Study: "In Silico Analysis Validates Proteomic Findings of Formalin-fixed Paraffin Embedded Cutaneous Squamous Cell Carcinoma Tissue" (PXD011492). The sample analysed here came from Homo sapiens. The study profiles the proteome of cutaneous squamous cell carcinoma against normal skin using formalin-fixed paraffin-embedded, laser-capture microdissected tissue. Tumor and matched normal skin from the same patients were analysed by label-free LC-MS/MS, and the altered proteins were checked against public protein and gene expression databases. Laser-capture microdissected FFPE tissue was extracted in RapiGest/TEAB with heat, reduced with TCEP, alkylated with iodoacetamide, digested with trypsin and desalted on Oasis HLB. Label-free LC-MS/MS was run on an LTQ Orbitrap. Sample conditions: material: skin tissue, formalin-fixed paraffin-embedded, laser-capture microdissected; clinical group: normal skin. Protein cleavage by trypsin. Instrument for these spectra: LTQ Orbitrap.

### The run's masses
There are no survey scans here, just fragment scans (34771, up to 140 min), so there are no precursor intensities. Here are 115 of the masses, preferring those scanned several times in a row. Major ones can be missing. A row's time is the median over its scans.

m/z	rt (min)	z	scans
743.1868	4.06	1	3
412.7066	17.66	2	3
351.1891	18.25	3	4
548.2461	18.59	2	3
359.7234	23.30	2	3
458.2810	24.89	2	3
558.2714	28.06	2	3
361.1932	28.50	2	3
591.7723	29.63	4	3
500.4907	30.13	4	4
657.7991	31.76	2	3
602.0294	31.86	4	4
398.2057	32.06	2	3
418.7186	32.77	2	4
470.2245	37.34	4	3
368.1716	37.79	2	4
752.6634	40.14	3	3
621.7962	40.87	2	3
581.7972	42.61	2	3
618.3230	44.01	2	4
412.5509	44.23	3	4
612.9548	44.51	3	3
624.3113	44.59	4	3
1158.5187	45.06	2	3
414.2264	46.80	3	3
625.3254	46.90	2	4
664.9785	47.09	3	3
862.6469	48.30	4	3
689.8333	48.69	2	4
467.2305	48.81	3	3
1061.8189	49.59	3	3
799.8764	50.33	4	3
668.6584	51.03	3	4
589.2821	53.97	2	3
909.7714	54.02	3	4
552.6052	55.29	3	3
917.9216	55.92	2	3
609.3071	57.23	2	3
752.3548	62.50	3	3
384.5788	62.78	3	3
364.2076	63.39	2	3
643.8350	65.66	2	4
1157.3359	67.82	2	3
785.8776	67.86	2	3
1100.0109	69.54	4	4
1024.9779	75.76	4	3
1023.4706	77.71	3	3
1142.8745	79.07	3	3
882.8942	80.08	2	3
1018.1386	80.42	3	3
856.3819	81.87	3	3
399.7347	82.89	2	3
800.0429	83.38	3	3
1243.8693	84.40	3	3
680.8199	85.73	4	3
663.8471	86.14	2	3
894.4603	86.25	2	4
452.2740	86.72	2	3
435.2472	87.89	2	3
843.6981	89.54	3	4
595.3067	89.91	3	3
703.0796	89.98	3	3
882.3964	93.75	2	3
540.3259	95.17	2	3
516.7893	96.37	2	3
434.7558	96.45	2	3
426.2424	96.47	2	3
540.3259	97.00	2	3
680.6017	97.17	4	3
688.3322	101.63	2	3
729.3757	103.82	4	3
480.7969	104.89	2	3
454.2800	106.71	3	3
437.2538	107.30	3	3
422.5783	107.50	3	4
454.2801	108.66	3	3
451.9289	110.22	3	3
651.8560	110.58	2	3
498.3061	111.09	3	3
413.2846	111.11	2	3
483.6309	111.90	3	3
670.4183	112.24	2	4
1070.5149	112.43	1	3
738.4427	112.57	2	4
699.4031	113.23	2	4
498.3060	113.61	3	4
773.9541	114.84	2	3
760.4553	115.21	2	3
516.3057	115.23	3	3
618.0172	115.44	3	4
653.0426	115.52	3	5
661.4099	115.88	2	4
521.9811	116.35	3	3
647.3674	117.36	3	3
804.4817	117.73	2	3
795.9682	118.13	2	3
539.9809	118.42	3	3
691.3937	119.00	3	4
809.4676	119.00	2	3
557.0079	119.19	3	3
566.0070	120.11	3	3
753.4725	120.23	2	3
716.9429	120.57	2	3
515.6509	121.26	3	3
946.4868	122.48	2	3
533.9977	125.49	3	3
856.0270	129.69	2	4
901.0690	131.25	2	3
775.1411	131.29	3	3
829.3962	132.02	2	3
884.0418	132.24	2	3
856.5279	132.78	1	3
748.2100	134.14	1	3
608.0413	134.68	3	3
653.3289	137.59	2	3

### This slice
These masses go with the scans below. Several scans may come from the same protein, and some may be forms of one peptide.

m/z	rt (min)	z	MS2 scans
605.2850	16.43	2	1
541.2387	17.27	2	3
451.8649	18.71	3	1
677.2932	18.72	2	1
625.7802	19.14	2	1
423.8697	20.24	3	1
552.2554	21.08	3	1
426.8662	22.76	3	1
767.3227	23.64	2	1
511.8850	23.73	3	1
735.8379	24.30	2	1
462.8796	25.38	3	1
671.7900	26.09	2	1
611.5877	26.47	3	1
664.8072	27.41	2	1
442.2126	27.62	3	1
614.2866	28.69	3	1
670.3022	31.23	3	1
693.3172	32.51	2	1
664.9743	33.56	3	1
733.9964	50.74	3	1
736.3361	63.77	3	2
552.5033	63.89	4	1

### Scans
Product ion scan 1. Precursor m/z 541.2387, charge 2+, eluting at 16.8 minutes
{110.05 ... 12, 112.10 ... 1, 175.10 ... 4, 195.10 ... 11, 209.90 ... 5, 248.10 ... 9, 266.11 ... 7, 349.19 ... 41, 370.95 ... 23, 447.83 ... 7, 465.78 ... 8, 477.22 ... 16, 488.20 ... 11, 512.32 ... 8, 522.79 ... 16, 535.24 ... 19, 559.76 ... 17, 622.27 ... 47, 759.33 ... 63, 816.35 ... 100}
Labelled peaks:
y3: 349.19
y9++: 477.22
y5: 535.24
y6: 622.27
y7: 759.33
y8: 816.35
Candidates, best first: {"AGHGHSADSSR": "confident, 99%"}
Protein: Filaggrin (FLG, P20930)

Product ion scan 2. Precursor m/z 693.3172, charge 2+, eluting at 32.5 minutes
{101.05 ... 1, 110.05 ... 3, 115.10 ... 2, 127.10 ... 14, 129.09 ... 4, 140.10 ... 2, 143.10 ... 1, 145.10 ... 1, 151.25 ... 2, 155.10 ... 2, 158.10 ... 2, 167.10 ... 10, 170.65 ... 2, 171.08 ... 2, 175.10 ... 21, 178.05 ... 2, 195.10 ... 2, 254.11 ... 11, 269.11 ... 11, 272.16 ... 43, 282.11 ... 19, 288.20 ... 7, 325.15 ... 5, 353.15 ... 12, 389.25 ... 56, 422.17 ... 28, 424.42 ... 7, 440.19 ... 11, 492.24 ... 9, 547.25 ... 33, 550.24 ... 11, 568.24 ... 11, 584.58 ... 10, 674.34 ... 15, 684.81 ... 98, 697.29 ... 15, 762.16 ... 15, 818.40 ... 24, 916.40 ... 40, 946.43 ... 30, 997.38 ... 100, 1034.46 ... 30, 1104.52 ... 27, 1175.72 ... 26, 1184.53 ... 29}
Labelled peaks:
y2: 288.20
b3: 353.15
y3: 389.25
b4-H2O: 422.17
b4: 440.19
b5-H2O: 550.24
b5: 568.24
parent-NH3++: 684.81
b6: 697.29
y7: 818.40
b9: 997.38
y10: 1104.52
Candidates, best first: {"[Carbamidomethyl]-HSASQEGQDTIR": "tentative, 50%", "H[Carbamidomethyl]SASQEGQDTIR": "doubtful, 15%"}
These differ only in where the modification sits.
Protein: Filaggrin (FLG, P20930), if the peptide is right

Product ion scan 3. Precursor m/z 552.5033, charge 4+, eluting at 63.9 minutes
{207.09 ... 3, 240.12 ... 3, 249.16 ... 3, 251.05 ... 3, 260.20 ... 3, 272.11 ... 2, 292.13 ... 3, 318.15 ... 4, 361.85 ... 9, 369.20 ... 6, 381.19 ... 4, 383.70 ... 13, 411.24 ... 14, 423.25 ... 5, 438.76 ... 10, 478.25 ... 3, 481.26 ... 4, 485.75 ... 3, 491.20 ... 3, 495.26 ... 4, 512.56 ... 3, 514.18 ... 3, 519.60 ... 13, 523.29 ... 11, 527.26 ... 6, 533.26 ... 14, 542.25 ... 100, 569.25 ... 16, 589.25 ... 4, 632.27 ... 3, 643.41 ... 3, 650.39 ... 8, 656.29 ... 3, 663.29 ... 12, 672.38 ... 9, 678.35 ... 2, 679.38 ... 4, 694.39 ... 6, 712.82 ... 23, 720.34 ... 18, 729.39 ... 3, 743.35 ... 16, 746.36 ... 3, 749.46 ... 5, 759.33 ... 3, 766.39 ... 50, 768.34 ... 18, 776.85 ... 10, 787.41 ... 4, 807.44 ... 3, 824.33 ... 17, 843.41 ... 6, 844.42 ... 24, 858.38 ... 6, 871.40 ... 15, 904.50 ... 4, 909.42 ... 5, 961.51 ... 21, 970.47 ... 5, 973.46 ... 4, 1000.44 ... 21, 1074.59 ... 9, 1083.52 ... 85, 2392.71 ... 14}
Labelled peaks:
internal GSF: 292.13
y3: 369.20
y5: 527.26
y10++: 569.25
y12++: 663.29
y13++: 712.82
y14-NH3++: 768.34
y14++: 776.85
y15++: 858.38
y8: 871.40
y9: 1000.44
Candidates, best first: {"SGSFIYQVSTHEQSESAHGR": "tentative, 50%", "SGSFLYQVSTHEQSESAHGR": "tentative, 50%"}
These differ only by I and L, which have the same mass.
Protein: Filaggrin (FLG, P20930)

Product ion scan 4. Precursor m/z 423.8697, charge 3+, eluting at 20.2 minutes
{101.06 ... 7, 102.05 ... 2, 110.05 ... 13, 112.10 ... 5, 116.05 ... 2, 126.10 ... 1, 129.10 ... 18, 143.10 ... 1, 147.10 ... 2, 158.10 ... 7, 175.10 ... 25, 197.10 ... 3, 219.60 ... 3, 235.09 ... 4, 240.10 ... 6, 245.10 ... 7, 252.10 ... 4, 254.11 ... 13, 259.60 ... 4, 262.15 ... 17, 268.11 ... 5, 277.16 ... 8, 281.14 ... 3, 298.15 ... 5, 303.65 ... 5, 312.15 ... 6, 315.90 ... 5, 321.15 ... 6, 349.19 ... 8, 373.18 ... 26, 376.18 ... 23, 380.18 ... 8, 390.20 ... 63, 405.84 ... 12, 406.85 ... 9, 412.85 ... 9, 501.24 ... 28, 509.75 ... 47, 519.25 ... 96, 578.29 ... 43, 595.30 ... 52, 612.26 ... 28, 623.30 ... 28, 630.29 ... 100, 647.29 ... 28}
Labelled peaks:
y1-NH3: 158.10
y2: 262.15
b6++: 312.15
y3-NH3: 373.18
b7++: 376.18
y3: 390.20
y4-H2O: 501.24
y9++: 509.75
y4: 519.25
y10++: 578.29
a6: 595.30
b6: 623.30
y5-NH3: 630.29
Candidates, best first: {"NHRGSAQEQSR": "confident, 99%"}
Protein: Filaggrin (FLG, P20930)

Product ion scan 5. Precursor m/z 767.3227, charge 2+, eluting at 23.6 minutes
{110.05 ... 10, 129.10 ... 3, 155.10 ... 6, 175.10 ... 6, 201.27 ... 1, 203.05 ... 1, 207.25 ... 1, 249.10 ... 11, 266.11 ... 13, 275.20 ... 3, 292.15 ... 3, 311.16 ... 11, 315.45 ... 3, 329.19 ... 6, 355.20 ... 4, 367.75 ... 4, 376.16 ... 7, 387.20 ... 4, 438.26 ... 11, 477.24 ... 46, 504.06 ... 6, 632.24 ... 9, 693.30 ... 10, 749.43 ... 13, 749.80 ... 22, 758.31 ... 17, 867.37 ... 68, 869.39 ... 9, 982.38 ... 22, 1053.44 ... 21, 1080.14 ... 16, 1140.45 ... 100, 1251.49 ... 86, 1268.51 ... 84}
Labelled peaks:
b2-NH3: 249.10
b3-H2O: 376.16
y5: 477.24
y7: 693.30
parent-H2O++: 758.31
y9: 867.37
y10: 982.38
y11: 1053.44
y12: 1140.45
y13-NH3: 1251.49
y13: 1268.51
Candidates, best first: {"HQQSADSSTDSGTGR": "fairly confident, 90%"}
Protein: Filaggrin (FLG, P20930)

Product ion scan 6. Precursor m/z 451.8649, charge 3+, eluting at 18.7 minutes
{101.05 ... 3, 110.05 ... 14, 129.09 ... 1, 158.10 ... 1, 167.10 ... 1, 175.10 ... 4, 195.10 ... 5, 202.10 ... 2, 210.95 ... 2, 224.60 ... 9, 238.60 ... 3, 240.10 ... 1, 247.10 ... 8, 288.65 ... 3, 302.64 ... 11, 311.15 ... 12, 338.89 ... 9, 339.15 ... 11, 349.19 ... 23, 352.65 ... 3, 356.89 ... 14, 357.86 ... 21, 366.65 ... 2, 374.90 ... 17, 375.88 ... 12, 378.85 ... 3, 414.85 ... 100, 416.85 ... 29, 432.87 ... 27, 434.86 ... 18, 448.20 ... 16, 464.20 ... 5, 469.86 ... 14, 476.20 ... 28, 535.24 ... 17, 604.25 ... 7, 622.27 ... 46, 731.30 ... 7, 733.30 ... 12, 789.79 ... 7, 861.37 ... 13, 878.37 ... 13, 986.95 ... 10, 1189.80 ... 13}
Labelled peaks:
b5++: 238.60
b6++: 302.64
b4: 339.15
y3: 349.19
b7++: 366.65
a5: 448.20
y4: 464.20
b5: 476.20
y5: 535.24
b6: 604.25
y6: 622.27
y7-NH3: 733.30
y8-NH3: 861.37
Candidates, best first: {"HGSGHQQSADSSR": "confident, 99%"}
Protein: Filaggrin (FLG, P20930)

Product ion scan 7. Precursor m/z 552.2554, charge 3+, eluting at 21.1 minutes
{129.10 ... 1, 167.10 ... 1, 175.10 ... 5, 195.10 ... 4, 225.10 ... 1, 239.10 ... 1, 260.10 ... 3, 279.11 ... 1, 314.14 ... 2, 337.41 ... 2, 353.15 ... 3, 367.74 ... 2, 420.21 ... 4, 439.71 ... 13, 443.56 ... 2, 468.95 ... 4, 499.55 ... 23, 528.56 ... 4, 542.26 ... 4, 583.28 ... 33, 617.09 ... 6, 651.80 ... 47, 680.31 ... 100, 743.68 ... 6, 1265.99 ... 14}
Labelled peaks:
y3++: 167.10
b4: 353.15
y4: 420.21
y8++: 439.71
y11++: 583.28
y12++: 651.80
y13++: 680.31
Candidates, best first: {"ASHGHSAESSRQSGTR": "fairly confident, 90%"}
Protein: Filaggrin (FLG, P20930)

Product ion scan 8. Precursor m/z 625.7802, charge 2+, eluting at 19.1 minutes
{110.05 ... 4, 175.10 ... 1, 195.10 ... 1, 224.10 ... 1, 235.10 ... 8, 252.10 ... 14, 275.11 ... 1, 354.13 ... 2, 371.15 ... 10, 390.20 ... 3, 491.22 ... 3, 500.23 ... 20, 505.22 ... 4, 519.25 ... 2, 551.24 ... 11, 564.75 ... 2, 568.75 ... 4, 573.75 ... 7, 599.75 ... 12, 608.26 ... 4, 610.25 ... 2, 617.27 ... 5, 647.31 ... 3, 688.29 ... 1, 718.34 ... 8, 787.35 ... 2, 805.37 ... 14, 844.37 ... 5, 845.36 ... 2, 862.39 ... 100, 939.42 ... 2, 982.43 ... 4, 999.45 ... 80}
Labelled peaks:
b3-H2O: 371.15
y3: 390.20
y9-H2O++: 491.22
y9++: 500.23
y4: 519.25
y10++: 568.75
parent-NH3++: 617.27
y5: 647.31
y6: 718.34
y7-H2O: 787.35
y7: 805.37
y8-H2O: 844.37
y8-NH3: 845.36
y8: 862.39
y9-NH3: 982.43
y9: 999.45
Candidates, best first: {"NHHGSAQEQSR": "confident, 99%"}
Protein: Filaggrin (FLG, P20930)

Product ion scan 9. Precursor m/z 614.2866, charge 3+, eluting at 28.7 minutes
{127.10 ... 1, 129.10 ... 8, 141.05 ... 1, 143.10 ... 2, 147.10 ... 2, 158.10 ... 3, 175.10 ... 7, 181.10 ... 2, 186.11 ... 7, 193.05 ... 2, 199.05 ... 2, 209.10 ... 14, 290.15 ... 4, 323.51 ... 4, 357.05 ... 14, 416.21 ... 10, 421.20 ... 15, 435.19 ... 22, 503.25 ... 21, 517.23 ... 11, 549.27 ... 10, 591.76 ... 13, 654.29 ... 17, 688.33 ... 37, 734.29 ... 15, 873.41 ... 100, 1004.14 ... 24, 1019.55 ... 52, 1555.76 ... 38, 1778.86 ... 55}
Labelled peaks:
y4: 416.21
b8++: 435.19
y5: 503.25
b5: 517.23
b6: 654.29
y7: 688.33
y9: 873.41
Candidates, best first: {"ADSSRHSQVGQGQSSGPR": "fairly confident, 90%"}
Protein: Filaggrin (FLG, P20930)

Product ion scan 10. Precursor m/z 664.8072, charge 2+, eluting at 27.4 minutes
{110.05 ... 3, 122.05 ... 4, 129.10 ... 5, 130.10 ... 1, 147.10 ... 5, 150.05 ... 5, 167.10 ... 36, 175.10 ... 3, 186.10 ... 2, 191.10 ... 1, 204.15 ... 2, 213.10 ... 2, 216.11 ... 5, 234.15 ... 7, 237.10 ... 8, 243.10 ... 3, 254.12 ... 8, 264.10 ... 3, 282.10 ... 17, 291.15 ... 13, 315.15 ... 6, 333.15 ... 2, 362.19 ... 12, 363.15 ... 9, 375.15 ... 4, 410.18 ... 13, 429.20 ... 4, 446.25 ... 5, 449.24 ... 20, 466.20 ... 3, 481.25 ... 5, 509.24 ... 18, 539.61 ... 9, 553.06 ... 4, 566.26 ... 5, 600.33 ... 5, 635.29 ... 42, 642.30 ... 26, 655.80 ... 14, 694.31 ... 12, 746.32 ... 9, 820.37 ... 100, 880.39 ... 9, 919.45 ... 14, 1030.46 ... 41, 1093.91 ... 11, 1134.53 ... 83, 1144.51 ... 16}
Labelled peaks:
y2: 234.15
b3: 410.18
y5: 449.24
a4: 481.25
b4: 509.24
b5: 566.26
y7: 635.29
parent-H2O++: 655.80
b6: 694.31
y8-NH3: 746.32
y9: 820.37
b8: 880.39
y10: 919.45
y11-NH3: 1030.46
y12: 1134.53
Candidates, best first: {"[Carbamidomethyl]-HSQVGQGESAGSK": "tentative, 55%", "H[Carbamidomethyl]SQVGQGESAGSK": "doubtful, 30%"}
These differ only in where the modification sits.
Protein: Filaggrin (FLG, P20930)

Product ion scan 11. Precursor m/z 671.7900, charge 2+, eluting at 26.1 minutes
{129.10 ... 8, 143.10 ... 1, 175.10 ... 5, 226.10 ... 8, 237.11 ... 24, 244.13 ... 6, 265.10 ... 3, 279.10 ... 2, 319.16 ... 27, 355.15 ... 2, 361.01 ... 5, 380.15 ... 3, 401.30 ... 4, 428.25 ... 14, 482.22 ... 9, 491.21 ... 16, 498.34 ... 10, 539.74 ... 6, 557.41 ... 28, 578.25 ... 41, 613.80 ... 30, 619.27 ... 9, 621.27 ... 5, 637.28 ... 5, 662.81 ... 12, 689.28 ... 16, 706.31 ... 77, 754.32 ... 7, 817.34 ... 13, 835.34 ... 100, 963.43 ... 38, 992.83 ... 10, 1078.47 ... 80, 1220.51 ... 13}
Labelled peaks:
b3: 380.15
y9++: 482.22
y5: 491.21
y10++: 539.74
y6: 578.25
b5-H2O: 619.27
y11++: 621.27
b5: 637.28
y7-NH3: 689.28
y7: 706.31
y8-H2O: 817.34
y8: 835.34
y9: 963.43
y10: 1078.47
Candidates, best first: {"TYDKEQSGDGSR": "confident, 99%"}
Protein: Filaggrin (FLG, P20930)

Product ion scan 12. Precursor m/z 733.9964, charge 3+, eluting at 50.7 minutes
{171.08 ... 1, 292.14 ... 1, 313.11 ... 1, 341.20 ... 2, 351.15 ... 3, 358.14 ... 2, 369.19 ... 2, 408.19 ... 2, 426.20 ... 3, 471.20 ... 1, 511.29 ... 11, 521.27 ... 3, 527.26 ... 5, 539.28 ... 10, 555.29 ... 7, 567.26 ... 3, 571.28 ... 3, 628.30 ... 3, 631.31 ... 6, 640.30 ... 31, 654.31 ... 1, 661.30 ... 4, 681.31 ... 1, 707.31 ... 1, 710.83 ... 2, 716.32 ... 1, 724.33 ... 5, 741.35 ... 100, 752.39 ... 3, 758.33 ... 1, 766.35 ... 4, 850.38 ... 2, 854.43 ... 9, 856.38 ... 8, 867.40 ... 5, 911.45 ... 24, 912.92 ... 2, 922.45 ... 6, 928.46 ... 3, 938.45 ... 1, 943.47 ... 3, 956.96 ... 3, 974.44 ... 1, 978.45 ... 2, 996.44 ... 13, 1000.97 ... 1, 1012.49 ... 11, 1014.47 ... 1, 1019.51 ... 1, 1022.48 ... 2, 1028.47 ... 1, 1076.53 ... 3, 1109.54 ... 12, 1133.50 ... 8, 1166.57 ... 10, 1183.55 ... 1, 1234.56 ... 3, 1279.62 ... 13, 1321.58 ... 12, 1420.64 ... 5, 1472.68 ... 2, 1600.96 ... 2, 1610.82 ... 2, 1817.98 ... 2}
Labelled peaks:
b4-H2O: 358.14
y3: 369.19
y5: 527.26
y10++: 567.26
y12++: 661.30
y13++: 710.83
y14-NH3++: 766.35
y8-NH3: 850.38
y15++: 856.38
y8: 867.40
y16++: 912.92
y9-H2O: 978.45
y9: 996.44
y19++: 1028.47
y10: 1133.50
y11: 1234.56
y12: 1321.58
y13: 1420.64
Candidates, best first: {"[Carbamidomethyl]-SGSSLYQVSTHEQPDSAHGR": "leaning, 65%"}
Protein: Filaggrin (FLG, P20930), if the peptide is right

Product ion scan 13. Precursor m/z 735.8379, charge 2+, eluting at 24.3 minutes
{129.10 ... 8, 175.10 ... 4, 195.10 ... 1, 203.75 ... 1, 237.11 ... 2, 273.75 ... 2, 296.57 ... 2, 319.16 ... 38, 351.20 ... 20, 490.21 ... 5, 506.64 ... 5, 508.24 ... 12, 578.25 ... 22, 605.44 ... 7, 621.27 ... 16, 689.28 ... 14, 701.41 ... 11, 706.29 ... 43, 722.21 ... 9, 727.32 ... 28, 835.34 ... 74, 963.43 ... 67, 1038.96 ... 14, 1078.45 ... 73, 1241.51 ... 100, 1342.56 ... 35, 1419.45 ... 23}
Relative to scan 11, this peptide measures about 128.10 Da heavier. Recurring here: scan 11's y6, y7, y8, y10 and y11++. Moved by the same mass: that scan's b3 to 508.24 (b4 here).
Labelled peaks:
b4: 508.24
y6: 578.25
y11++: 621.27
y7-NH3: 689.28
y7: 706.29
parent-NH3++: 727.32
y8: 835.34
b8-NH3: 963.43
y10: 1078.45
y11: 1241.51
y12: 1342.56
Candidates, best first: {"KTYDKEQSGDGSR": "fairly confident, 90%"}
Protein: Filaggrin (FLG, P20930)

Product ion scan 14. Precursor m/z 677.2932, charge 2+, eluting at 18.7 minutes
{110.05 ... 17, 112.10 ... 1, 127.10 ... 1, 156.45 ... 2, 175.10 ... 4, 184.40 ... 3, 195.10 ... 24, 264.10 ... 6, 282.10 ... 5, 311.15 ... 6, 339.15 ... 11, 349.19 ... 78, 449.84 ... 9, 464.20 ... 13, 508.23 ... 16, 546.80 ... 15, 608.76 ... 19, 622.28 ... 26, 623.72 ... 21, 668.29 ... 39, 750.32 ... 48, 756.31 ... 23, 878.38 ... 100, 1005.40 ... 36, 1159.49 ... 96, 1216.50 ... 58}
Labelled peaks:
y4: 464.20
y9++: 508.23
y12++: 608.76
y6: 622.28
parent-H2O++: 668.29
y7: 750.32
y8: 878.38
b10: 1005.40
y11: 1159.49
y12: 1216.50
Candidates, best first: {"HGSGHQQSADSSR": "confident, 99%"}
Protein: Filaggrin (FLG, P20930)

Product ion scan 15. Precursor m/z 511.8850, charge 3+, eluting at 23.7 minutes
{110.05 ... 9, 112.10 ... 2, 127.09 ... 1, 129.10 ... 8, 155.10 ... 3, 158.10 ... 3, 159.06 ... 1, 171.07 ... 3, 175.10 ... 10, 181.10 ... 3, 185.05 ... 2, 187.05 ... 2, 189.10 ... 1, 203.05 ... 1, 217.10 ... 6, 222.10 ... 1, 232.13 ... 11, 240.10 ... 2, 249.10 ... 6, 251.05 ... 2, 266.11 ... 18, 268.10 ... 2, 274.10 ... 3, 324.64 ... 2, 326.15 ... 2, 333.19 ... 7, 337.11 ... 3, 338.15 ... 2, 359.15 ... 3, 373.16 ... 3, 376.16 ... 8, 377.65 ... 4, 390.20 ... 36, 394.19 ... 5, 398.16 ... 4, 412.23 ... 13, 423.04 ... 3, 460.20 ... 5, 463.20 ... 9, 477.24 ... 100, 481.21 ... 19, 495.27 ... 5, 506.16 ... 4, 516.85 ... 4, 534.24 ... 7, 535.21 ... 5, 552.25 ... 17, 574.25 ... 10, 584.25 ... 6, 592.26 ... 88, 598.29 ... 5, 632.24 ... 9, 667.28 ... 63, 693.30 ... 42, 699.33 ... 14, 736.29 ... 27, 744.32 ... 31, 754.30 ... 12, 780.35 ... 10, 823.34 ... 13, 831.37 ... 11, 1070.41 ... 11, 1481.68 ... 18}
Labelled peaks:
b2-NH3: 249.10
internal SAD: 274.10
y3: 333.19
y7-H2O++: 338.15
b7++: 377.65
y4: 390.20
b4-H2O: 463.20
y5: 477.24
b4: 481.21
b5-H2O: 534.24
b5: 552.25
y6-H2O: 574.25
y6: 592.26
b6: 667.28
y7: 693.30
b7-H2O: 736.29
b7: 754.30
y8: 780.35
b8-H2O: 823.34
Candidates, best first: {"HQQSADSSTDSGTGR": "fairly confident, 90%"}
Protein: Filaggrin (FLG, P20930)

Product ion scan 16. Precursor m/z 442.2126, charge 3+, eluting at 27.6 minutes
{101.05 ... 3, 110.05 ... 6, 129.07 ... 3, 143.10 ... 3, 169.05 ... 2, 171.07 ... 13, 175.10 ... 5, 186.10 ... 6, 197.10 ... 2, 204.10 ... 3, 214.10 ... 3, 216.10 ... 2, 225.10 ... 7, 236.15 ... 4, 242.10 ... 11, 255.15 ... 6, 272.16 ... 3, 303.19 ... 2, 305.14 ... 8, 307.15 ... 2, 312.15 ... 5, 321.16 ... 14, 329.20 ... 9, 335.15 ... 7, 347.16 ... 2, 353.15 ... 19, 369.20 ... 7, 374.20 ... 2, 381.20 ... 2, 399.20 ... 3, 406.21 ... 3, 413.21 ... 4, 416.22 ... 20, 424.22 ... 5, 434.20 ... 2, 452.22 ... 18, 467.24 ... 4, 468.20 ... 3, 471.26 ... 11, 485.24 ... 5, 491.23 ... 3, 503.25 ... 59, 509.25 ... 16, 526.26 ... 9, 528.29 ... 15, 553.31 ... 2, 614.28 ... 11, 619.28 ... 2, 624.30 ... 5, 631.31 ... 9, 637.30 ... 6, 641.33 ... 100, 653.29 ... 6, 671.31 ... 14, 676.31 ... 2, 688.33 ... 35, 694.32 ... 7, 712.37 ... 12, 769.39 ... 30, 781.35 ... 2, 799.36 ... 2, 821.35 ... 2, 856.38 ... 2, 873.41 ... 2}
Relative to scan 9, this peptide measures about 516.22 Da lighter. Shared peaks include scan 9's y4, y5, y7 and y9.
Labelled peaks:
a2: 197.10
b2: 225.10
y2-NH3: 255.15
y6-H2O++: 307.15
y3: 329.20
b3-H2O: 335.15
b3: 353.15
y4-NH3: 399.20
y4: 416.22
a4: 424.22
b4: 452.22
y5-H2O: 485.24
b5-H2O: 491.23
y5: 503.25
b5: 509.25
y6-NH3: 614.28
b6-H2O: 619.28
y6: 631.31
b6: 637.30
y7-NH3: 671.31
b7-H2O: 676.31
y7: 688.33
b7: 694.32
y8-NH3: 799.36
y9-NH3: 856.38
y9: 873.41
Candidates, best first: {"HSQVGQGQSSGPR": "confident, 99%"}
Protein: Filaggrin (FLG, P20930)

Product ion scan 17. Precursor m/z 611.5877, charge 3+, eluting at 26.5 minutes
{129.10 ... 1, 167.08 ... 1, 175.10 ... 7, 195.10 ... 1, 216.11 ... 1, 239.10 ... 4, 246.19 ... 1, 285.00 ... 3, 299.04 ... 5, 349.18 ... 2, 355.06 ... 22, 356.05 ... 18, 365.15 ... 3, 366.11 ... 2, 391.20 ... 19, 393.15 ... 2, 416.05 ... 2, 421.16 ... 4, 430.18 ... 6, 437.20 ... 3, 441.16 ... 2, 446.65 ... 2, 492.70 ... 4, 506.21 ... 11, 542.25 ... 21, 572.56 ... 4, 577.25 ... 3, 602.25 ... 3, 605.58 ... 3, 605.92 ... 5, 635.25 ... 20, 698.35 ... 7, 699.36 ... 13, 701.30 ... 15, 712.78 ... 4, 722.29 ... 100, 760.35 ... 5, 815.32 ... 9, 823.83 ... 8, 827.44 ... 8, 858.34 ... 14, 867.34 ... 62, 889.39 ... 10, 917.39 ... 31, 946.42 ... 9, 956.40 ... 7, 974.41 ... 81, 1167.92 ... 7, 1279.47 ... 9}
Labelled peaks:
y3: 391.20
y7++: 430.18
y4: 506.21
parent-H2O+++: 605.58
parent-NH3+++: 605.92
y5: 635.25
b6: 701.30
b13-H2O++: 712.78
y6: 722.29
y14-NH3++: 815.32
y14++: 823.83
y15-H2O++: 858.34
y15++: 867.34
a8: 889.39
b8: 917.39
a9: 946.42
b9-H2O: 956.40
b9: 974.41
Candidates, best first: {"VSQDRDSEGHSEDSER": "confident, 99%"}
Protein: Filaggrin (FLG, P20930)

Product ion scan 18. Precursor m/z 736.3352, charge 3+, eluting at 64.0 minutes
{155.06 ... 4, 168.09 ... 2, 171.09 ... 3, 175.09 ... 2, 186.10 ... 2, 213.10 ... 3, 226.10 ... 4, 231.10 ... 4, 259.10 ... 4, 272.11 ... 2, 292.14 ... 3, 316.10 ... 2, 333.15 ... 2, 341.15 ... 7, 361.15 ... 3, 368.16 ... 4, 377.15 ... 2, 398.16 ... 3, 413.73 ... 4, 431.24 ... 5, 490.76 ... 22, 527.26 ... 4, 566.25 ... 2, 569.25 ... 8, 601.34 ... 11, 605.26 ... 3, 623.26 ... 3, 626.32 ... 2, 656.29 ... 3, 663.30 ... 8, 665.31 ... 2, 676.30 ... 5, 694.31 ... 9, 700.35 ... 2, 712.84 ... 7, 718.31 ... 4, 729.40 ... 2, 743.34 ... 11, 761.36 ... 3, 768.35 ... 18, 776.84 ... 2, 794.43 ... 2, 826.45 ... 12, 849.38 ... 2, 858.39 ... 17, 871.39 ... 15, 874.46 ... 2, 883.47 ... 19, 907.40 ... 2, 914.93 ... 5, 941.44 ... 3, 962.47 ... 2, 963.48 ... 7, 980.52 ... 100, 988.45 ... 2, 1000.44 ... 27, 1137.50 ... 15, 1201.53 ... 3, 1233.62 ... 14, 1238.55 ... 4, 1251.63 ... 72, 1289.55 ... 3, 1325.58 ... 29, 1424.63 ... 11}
Labelled peaks:
b4-H2O: 361.15
internal THE: 368.16
y5: 527.26
y10++: 569.25
y12++: 663.30
y13++: 712.84
y7: 743.34
y14-NH3++: 768.35
y14++: 776.84
y15-H2O++: 849.38
y15++: 858.39
y8: 871.39
y16++: 914.93
b18++: 988.45
y9: 1000.44
y10: 1137.50
y11: 1238.55
y12: 1325.58
y13: 1424.63
Candidates, best first: {"SGSFIYQVSTHEQSESAHGR": "tentative, 50%", "SGSFLYQVSTHEQSESAHGR": "tentative, 50%"}
These differ only by I and L, which have the same mass.
Protein: Filaggrin (FLG, P20930)

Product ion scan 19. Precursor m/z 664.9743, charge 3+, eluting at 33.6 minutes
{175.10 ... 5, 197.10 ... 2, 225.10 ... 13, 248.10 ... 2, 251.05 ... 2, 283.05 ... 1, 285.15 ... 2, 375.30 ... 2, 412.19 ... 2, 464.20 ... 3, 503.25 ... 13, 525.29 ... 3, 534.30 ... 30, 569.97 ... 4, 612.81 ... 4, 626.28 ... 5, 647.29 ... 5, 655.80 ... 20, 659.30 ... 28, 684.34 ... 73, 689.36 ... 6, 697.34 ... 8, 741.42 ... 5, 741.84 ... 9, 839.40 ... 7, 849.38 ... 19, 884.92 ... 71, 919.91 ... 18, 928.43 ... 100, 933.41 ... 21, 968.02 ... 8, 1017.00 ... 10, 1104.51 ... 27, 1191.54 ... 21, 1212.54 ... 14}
Labelled peaks:
y3++: 175.10
a2: 197.10
b2: 225.10
y5: 503.25
y10-H2O++: 525.29
y10++: 534.30
parent-NH3+++: 659.30
y13++: 684.34
y7: 697.34
y14++: 741.84
y17++: 884.92
y18-NH3++: 919.91
y18++: 928.43
Candidates, best first: {"HSASQDGQDTIRGHPGSSR": "fairly confident, 90%"}
Protein: Filaggrin (FLG, P20930)

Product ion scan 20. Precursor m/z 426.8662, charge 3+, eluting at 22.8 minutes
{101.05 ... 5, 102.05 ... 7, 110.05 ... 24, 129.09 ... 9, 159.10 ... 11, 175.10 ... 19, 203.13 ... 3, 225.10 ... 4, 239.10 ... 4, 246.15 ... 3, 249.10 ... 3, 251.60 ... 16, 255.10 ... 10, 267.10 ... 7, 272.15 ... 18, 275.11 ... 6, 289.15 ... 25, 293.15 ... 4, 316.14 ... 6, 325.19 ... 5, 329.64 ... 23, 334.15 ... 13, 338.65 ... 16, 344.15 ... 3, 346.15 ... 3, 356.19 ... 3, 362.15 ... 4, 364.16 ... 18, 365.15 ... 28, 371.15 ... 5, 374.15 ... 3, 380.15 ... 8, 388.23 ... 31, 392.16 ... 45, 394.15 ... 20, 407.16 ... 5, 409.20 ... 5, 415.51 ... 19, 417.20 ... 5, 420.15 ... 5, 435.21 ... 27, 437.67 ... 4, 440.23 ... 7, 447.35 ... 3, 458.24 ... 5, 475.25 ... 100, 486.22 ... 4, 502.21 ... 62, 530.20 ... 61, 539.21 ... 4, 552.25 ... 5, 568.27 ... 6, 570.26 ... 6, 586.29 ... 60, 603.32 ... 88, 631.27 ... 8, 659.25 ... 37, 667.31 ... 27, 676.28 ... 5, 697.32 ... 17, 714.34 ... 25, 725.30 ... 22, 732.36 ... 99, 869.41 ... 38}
Labelled peaks:
b6-H2O++: 329.64
b6++: 338.65
y3: 388.23
b7-NH3++: 394.15
y7++: 435.21
b8-NH3++: 437.67
y4-NH3: 458.24
y4: 475.25
b5-NH3: 530.20
y5-NH3: 586.29
y5: 603.32
b6-NH3: 659.25
b6: 676.28
y6-H2O: 714.34
y6: 732.36
y7: 869.41
Candidates, best first: {"QGSHHEQSVNR": "confident, 98%"}
Protein: Filaggrin (FLG, P20930)

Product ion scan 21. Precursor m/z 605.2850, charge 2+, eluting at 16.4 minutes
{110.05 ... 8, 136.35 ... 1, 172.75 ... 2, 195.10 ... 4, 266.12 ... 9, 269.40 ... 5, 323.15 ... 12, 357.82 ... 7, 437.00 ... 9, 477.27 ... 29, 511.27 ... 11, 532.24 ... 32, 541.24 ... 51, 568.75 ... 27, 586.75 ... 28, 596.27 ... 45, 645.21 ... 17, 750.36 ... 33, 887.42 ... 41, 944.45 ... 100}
Compared with scan 1, the neutral mass is about 128.09 Da heavier. Moved by the same mass: that scan's y3 to 477.27 (y4 here), y6 to 750.36 (y7 here), y7 to 887.42 (y8 here), y8 to 944.45 (y9 here).
Labelled peaks:
b3: 266.12
b4: 323.15
y4: 477.27
b11++: 532.24
y10++: 541.24
parent-H2O++: 596.27
y7: 750.36
y8: 887.42
y9: 944.45
Candidates, best first: {"AGHGHSADSSRK": "fairly confident, 90%"}
Protein: Filaggrin (FLG, P20930)

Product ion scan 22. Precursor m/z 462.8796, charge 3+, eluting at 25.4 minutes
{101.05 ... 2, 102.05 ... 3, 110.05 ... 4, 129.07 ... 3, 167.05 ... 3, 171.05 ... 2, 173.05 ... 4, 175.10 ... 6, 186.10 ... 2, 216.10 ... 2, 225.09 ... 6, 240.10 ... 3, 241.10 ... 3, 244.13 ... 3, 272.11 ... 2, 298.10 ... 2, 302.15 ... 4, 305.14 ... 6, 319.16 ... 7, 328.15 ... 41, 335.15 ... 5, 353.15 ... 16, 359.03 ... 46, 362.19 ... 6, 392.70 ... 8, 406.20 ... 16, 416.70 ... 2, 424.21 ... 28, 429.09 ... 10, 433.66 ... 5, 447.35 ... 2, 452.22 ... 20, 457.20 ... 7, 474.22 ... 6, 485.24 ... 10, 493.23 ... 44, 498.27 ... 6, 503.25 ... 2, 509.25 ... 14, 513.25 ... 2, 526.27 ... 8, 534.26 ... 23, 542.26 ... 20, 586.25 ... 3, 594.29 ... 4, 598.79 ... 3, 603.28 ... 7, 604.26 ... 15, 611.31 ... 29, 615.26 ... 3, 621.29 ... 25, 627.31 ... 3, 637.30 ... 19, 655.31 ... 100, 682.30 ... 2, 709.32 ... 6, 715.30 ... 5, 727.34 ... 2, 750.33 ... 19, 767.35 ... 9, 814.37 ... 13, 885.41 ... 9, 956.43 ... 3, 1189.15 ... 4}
Labelled peaks:
y2-H2O: 244.13
b3: 353.15
y4: 406.20
b4: 452.22
parent-NH3+++: 457.20
y5: 493.23
b5: 509.25
y6-H2O: 603.28
y6-NH3: 604.26
y6: 621.29
b6: 637.30
y7: 750.33
Candidates, best first: {"HSQVGQEQSSGSR": "confident, 99%"}
Protein: Filaggrin (FLG, P20930)

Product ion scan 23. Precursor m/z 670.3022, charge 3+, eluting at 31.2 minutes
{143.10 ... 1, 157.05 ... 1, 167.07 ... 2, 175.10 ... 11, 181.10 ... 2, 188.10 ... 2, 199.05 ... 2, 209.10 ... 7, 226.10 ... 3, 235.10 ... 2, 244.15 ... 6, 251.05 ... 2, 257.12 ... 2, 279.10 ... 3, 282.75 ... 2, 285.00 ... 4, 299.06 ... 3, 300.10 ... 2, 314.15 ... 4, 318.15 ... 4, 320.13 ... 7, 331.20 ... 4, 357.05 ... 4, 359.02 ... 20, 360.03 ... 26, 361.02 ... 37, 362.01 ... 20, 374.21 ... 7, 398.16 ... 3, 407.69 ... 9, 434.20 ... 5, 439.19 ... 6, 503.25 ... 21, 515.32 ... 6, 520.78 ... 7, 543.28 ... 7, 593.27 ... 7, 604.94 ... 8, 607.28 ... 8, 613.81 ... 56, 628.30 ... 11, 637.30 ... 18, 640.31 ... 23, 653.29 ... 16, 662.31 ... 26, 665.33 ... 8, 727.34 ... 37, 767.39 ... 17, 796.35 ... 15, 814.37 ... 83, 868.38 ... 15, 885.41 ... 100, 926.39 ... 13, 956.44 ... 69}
Labelled peaks:
b3-H2O: 318.15
y3: 374.21
y7++: 407.69
y8-H2O++: 434.20
y4: 503.25
b6: 637.30
y5: 640.31
y6: 727.34
y7: 814.37
b9: 868.38
y8: 885.41
y9: 956.44
Candidates, best first: {"TPHAETSSGGQAASSHEQAR": "fairly confident, 90%"}
Protein: Filaggrin (FLG, P20930)

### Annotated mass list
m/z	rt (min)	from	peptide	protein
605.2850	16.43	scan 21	AGHGHSADSSRK	FLG
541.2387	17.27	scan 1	AGHGHSADSSR	FLG
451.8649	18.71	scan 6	HGSGHQQSADSSR	FLG
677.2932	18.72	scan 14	HGSGHQQSADSSR	FLG
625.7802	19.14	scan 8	NHHGSAQEQSR	FLG
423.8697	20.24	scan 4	NHRGSAQEQSR	FLG
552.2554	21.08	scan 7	ASHGHSAESSRQSGTR	FLG
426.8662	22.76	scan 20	QGSHHEQSVNR	FLG
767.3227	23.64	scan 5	HQQSADSSTDSGTGR	FLG
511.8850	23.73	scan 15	HQQSADSSTDSGTGR	FLG
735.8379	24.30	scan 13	KTYDKEQSGDGSR	FLG
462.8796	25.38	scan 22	HSQVGQEQSSGSR	FLG
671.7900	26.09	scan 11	TYDKEQSGDGSR	FLG
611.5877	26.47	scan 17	VSQDRDSEGHSEDSER	FLG
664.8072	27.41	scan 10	[Carbamidomethyl]-HSQVGQGESAGSK (site uncertain)	FLG
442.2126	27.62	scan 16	HSQVGQGQSSGPR	FLG
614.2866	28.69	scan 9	ADSSRHSQVGQGQSSGPR	FLG
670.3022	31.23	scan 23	TPHAETSSGGQAASSHEQAR	FLG
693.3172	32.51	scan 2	[Carbamidomethyl]-HSASQEGQDTIR (only a guess)	FLG, if the peptide is right
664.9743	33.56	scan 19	HSASQDGQDTIRGHPGSSR	FLG
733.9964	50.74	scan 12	[Carbamidomethyl]-SGSSLYQVSTHEQPDSAHGR (uncertain)	FLG, if the peptide is right
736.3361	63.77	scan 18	SGSFIYQVSTHEQSESAHGR (I or L uncertain)	FLG
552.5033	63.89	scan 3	SGSFIYQVSTHEQSESAHGR (I or L uncertain)	FLG

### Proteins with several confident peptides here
- Scans 1, 3, 4, 5, 6, 7, 8, 9, 10, 11, 13, 14, 15, 16, 17, 18, 19, 20, 21, 22 and 23: 18 peptides of Filaggrin (FLG, P20930). These scans cover residues 297-312, 384-396, 528-538, 595-612, 644-654, 668-679, 831-849, 969-979, 1007-1026, 1114-1133, 1249-1261, 1573-1585, 1641-1656, 1685-1699 and 2192-2204 of its 4061 residues. Scans 2 and 12 may belong here too.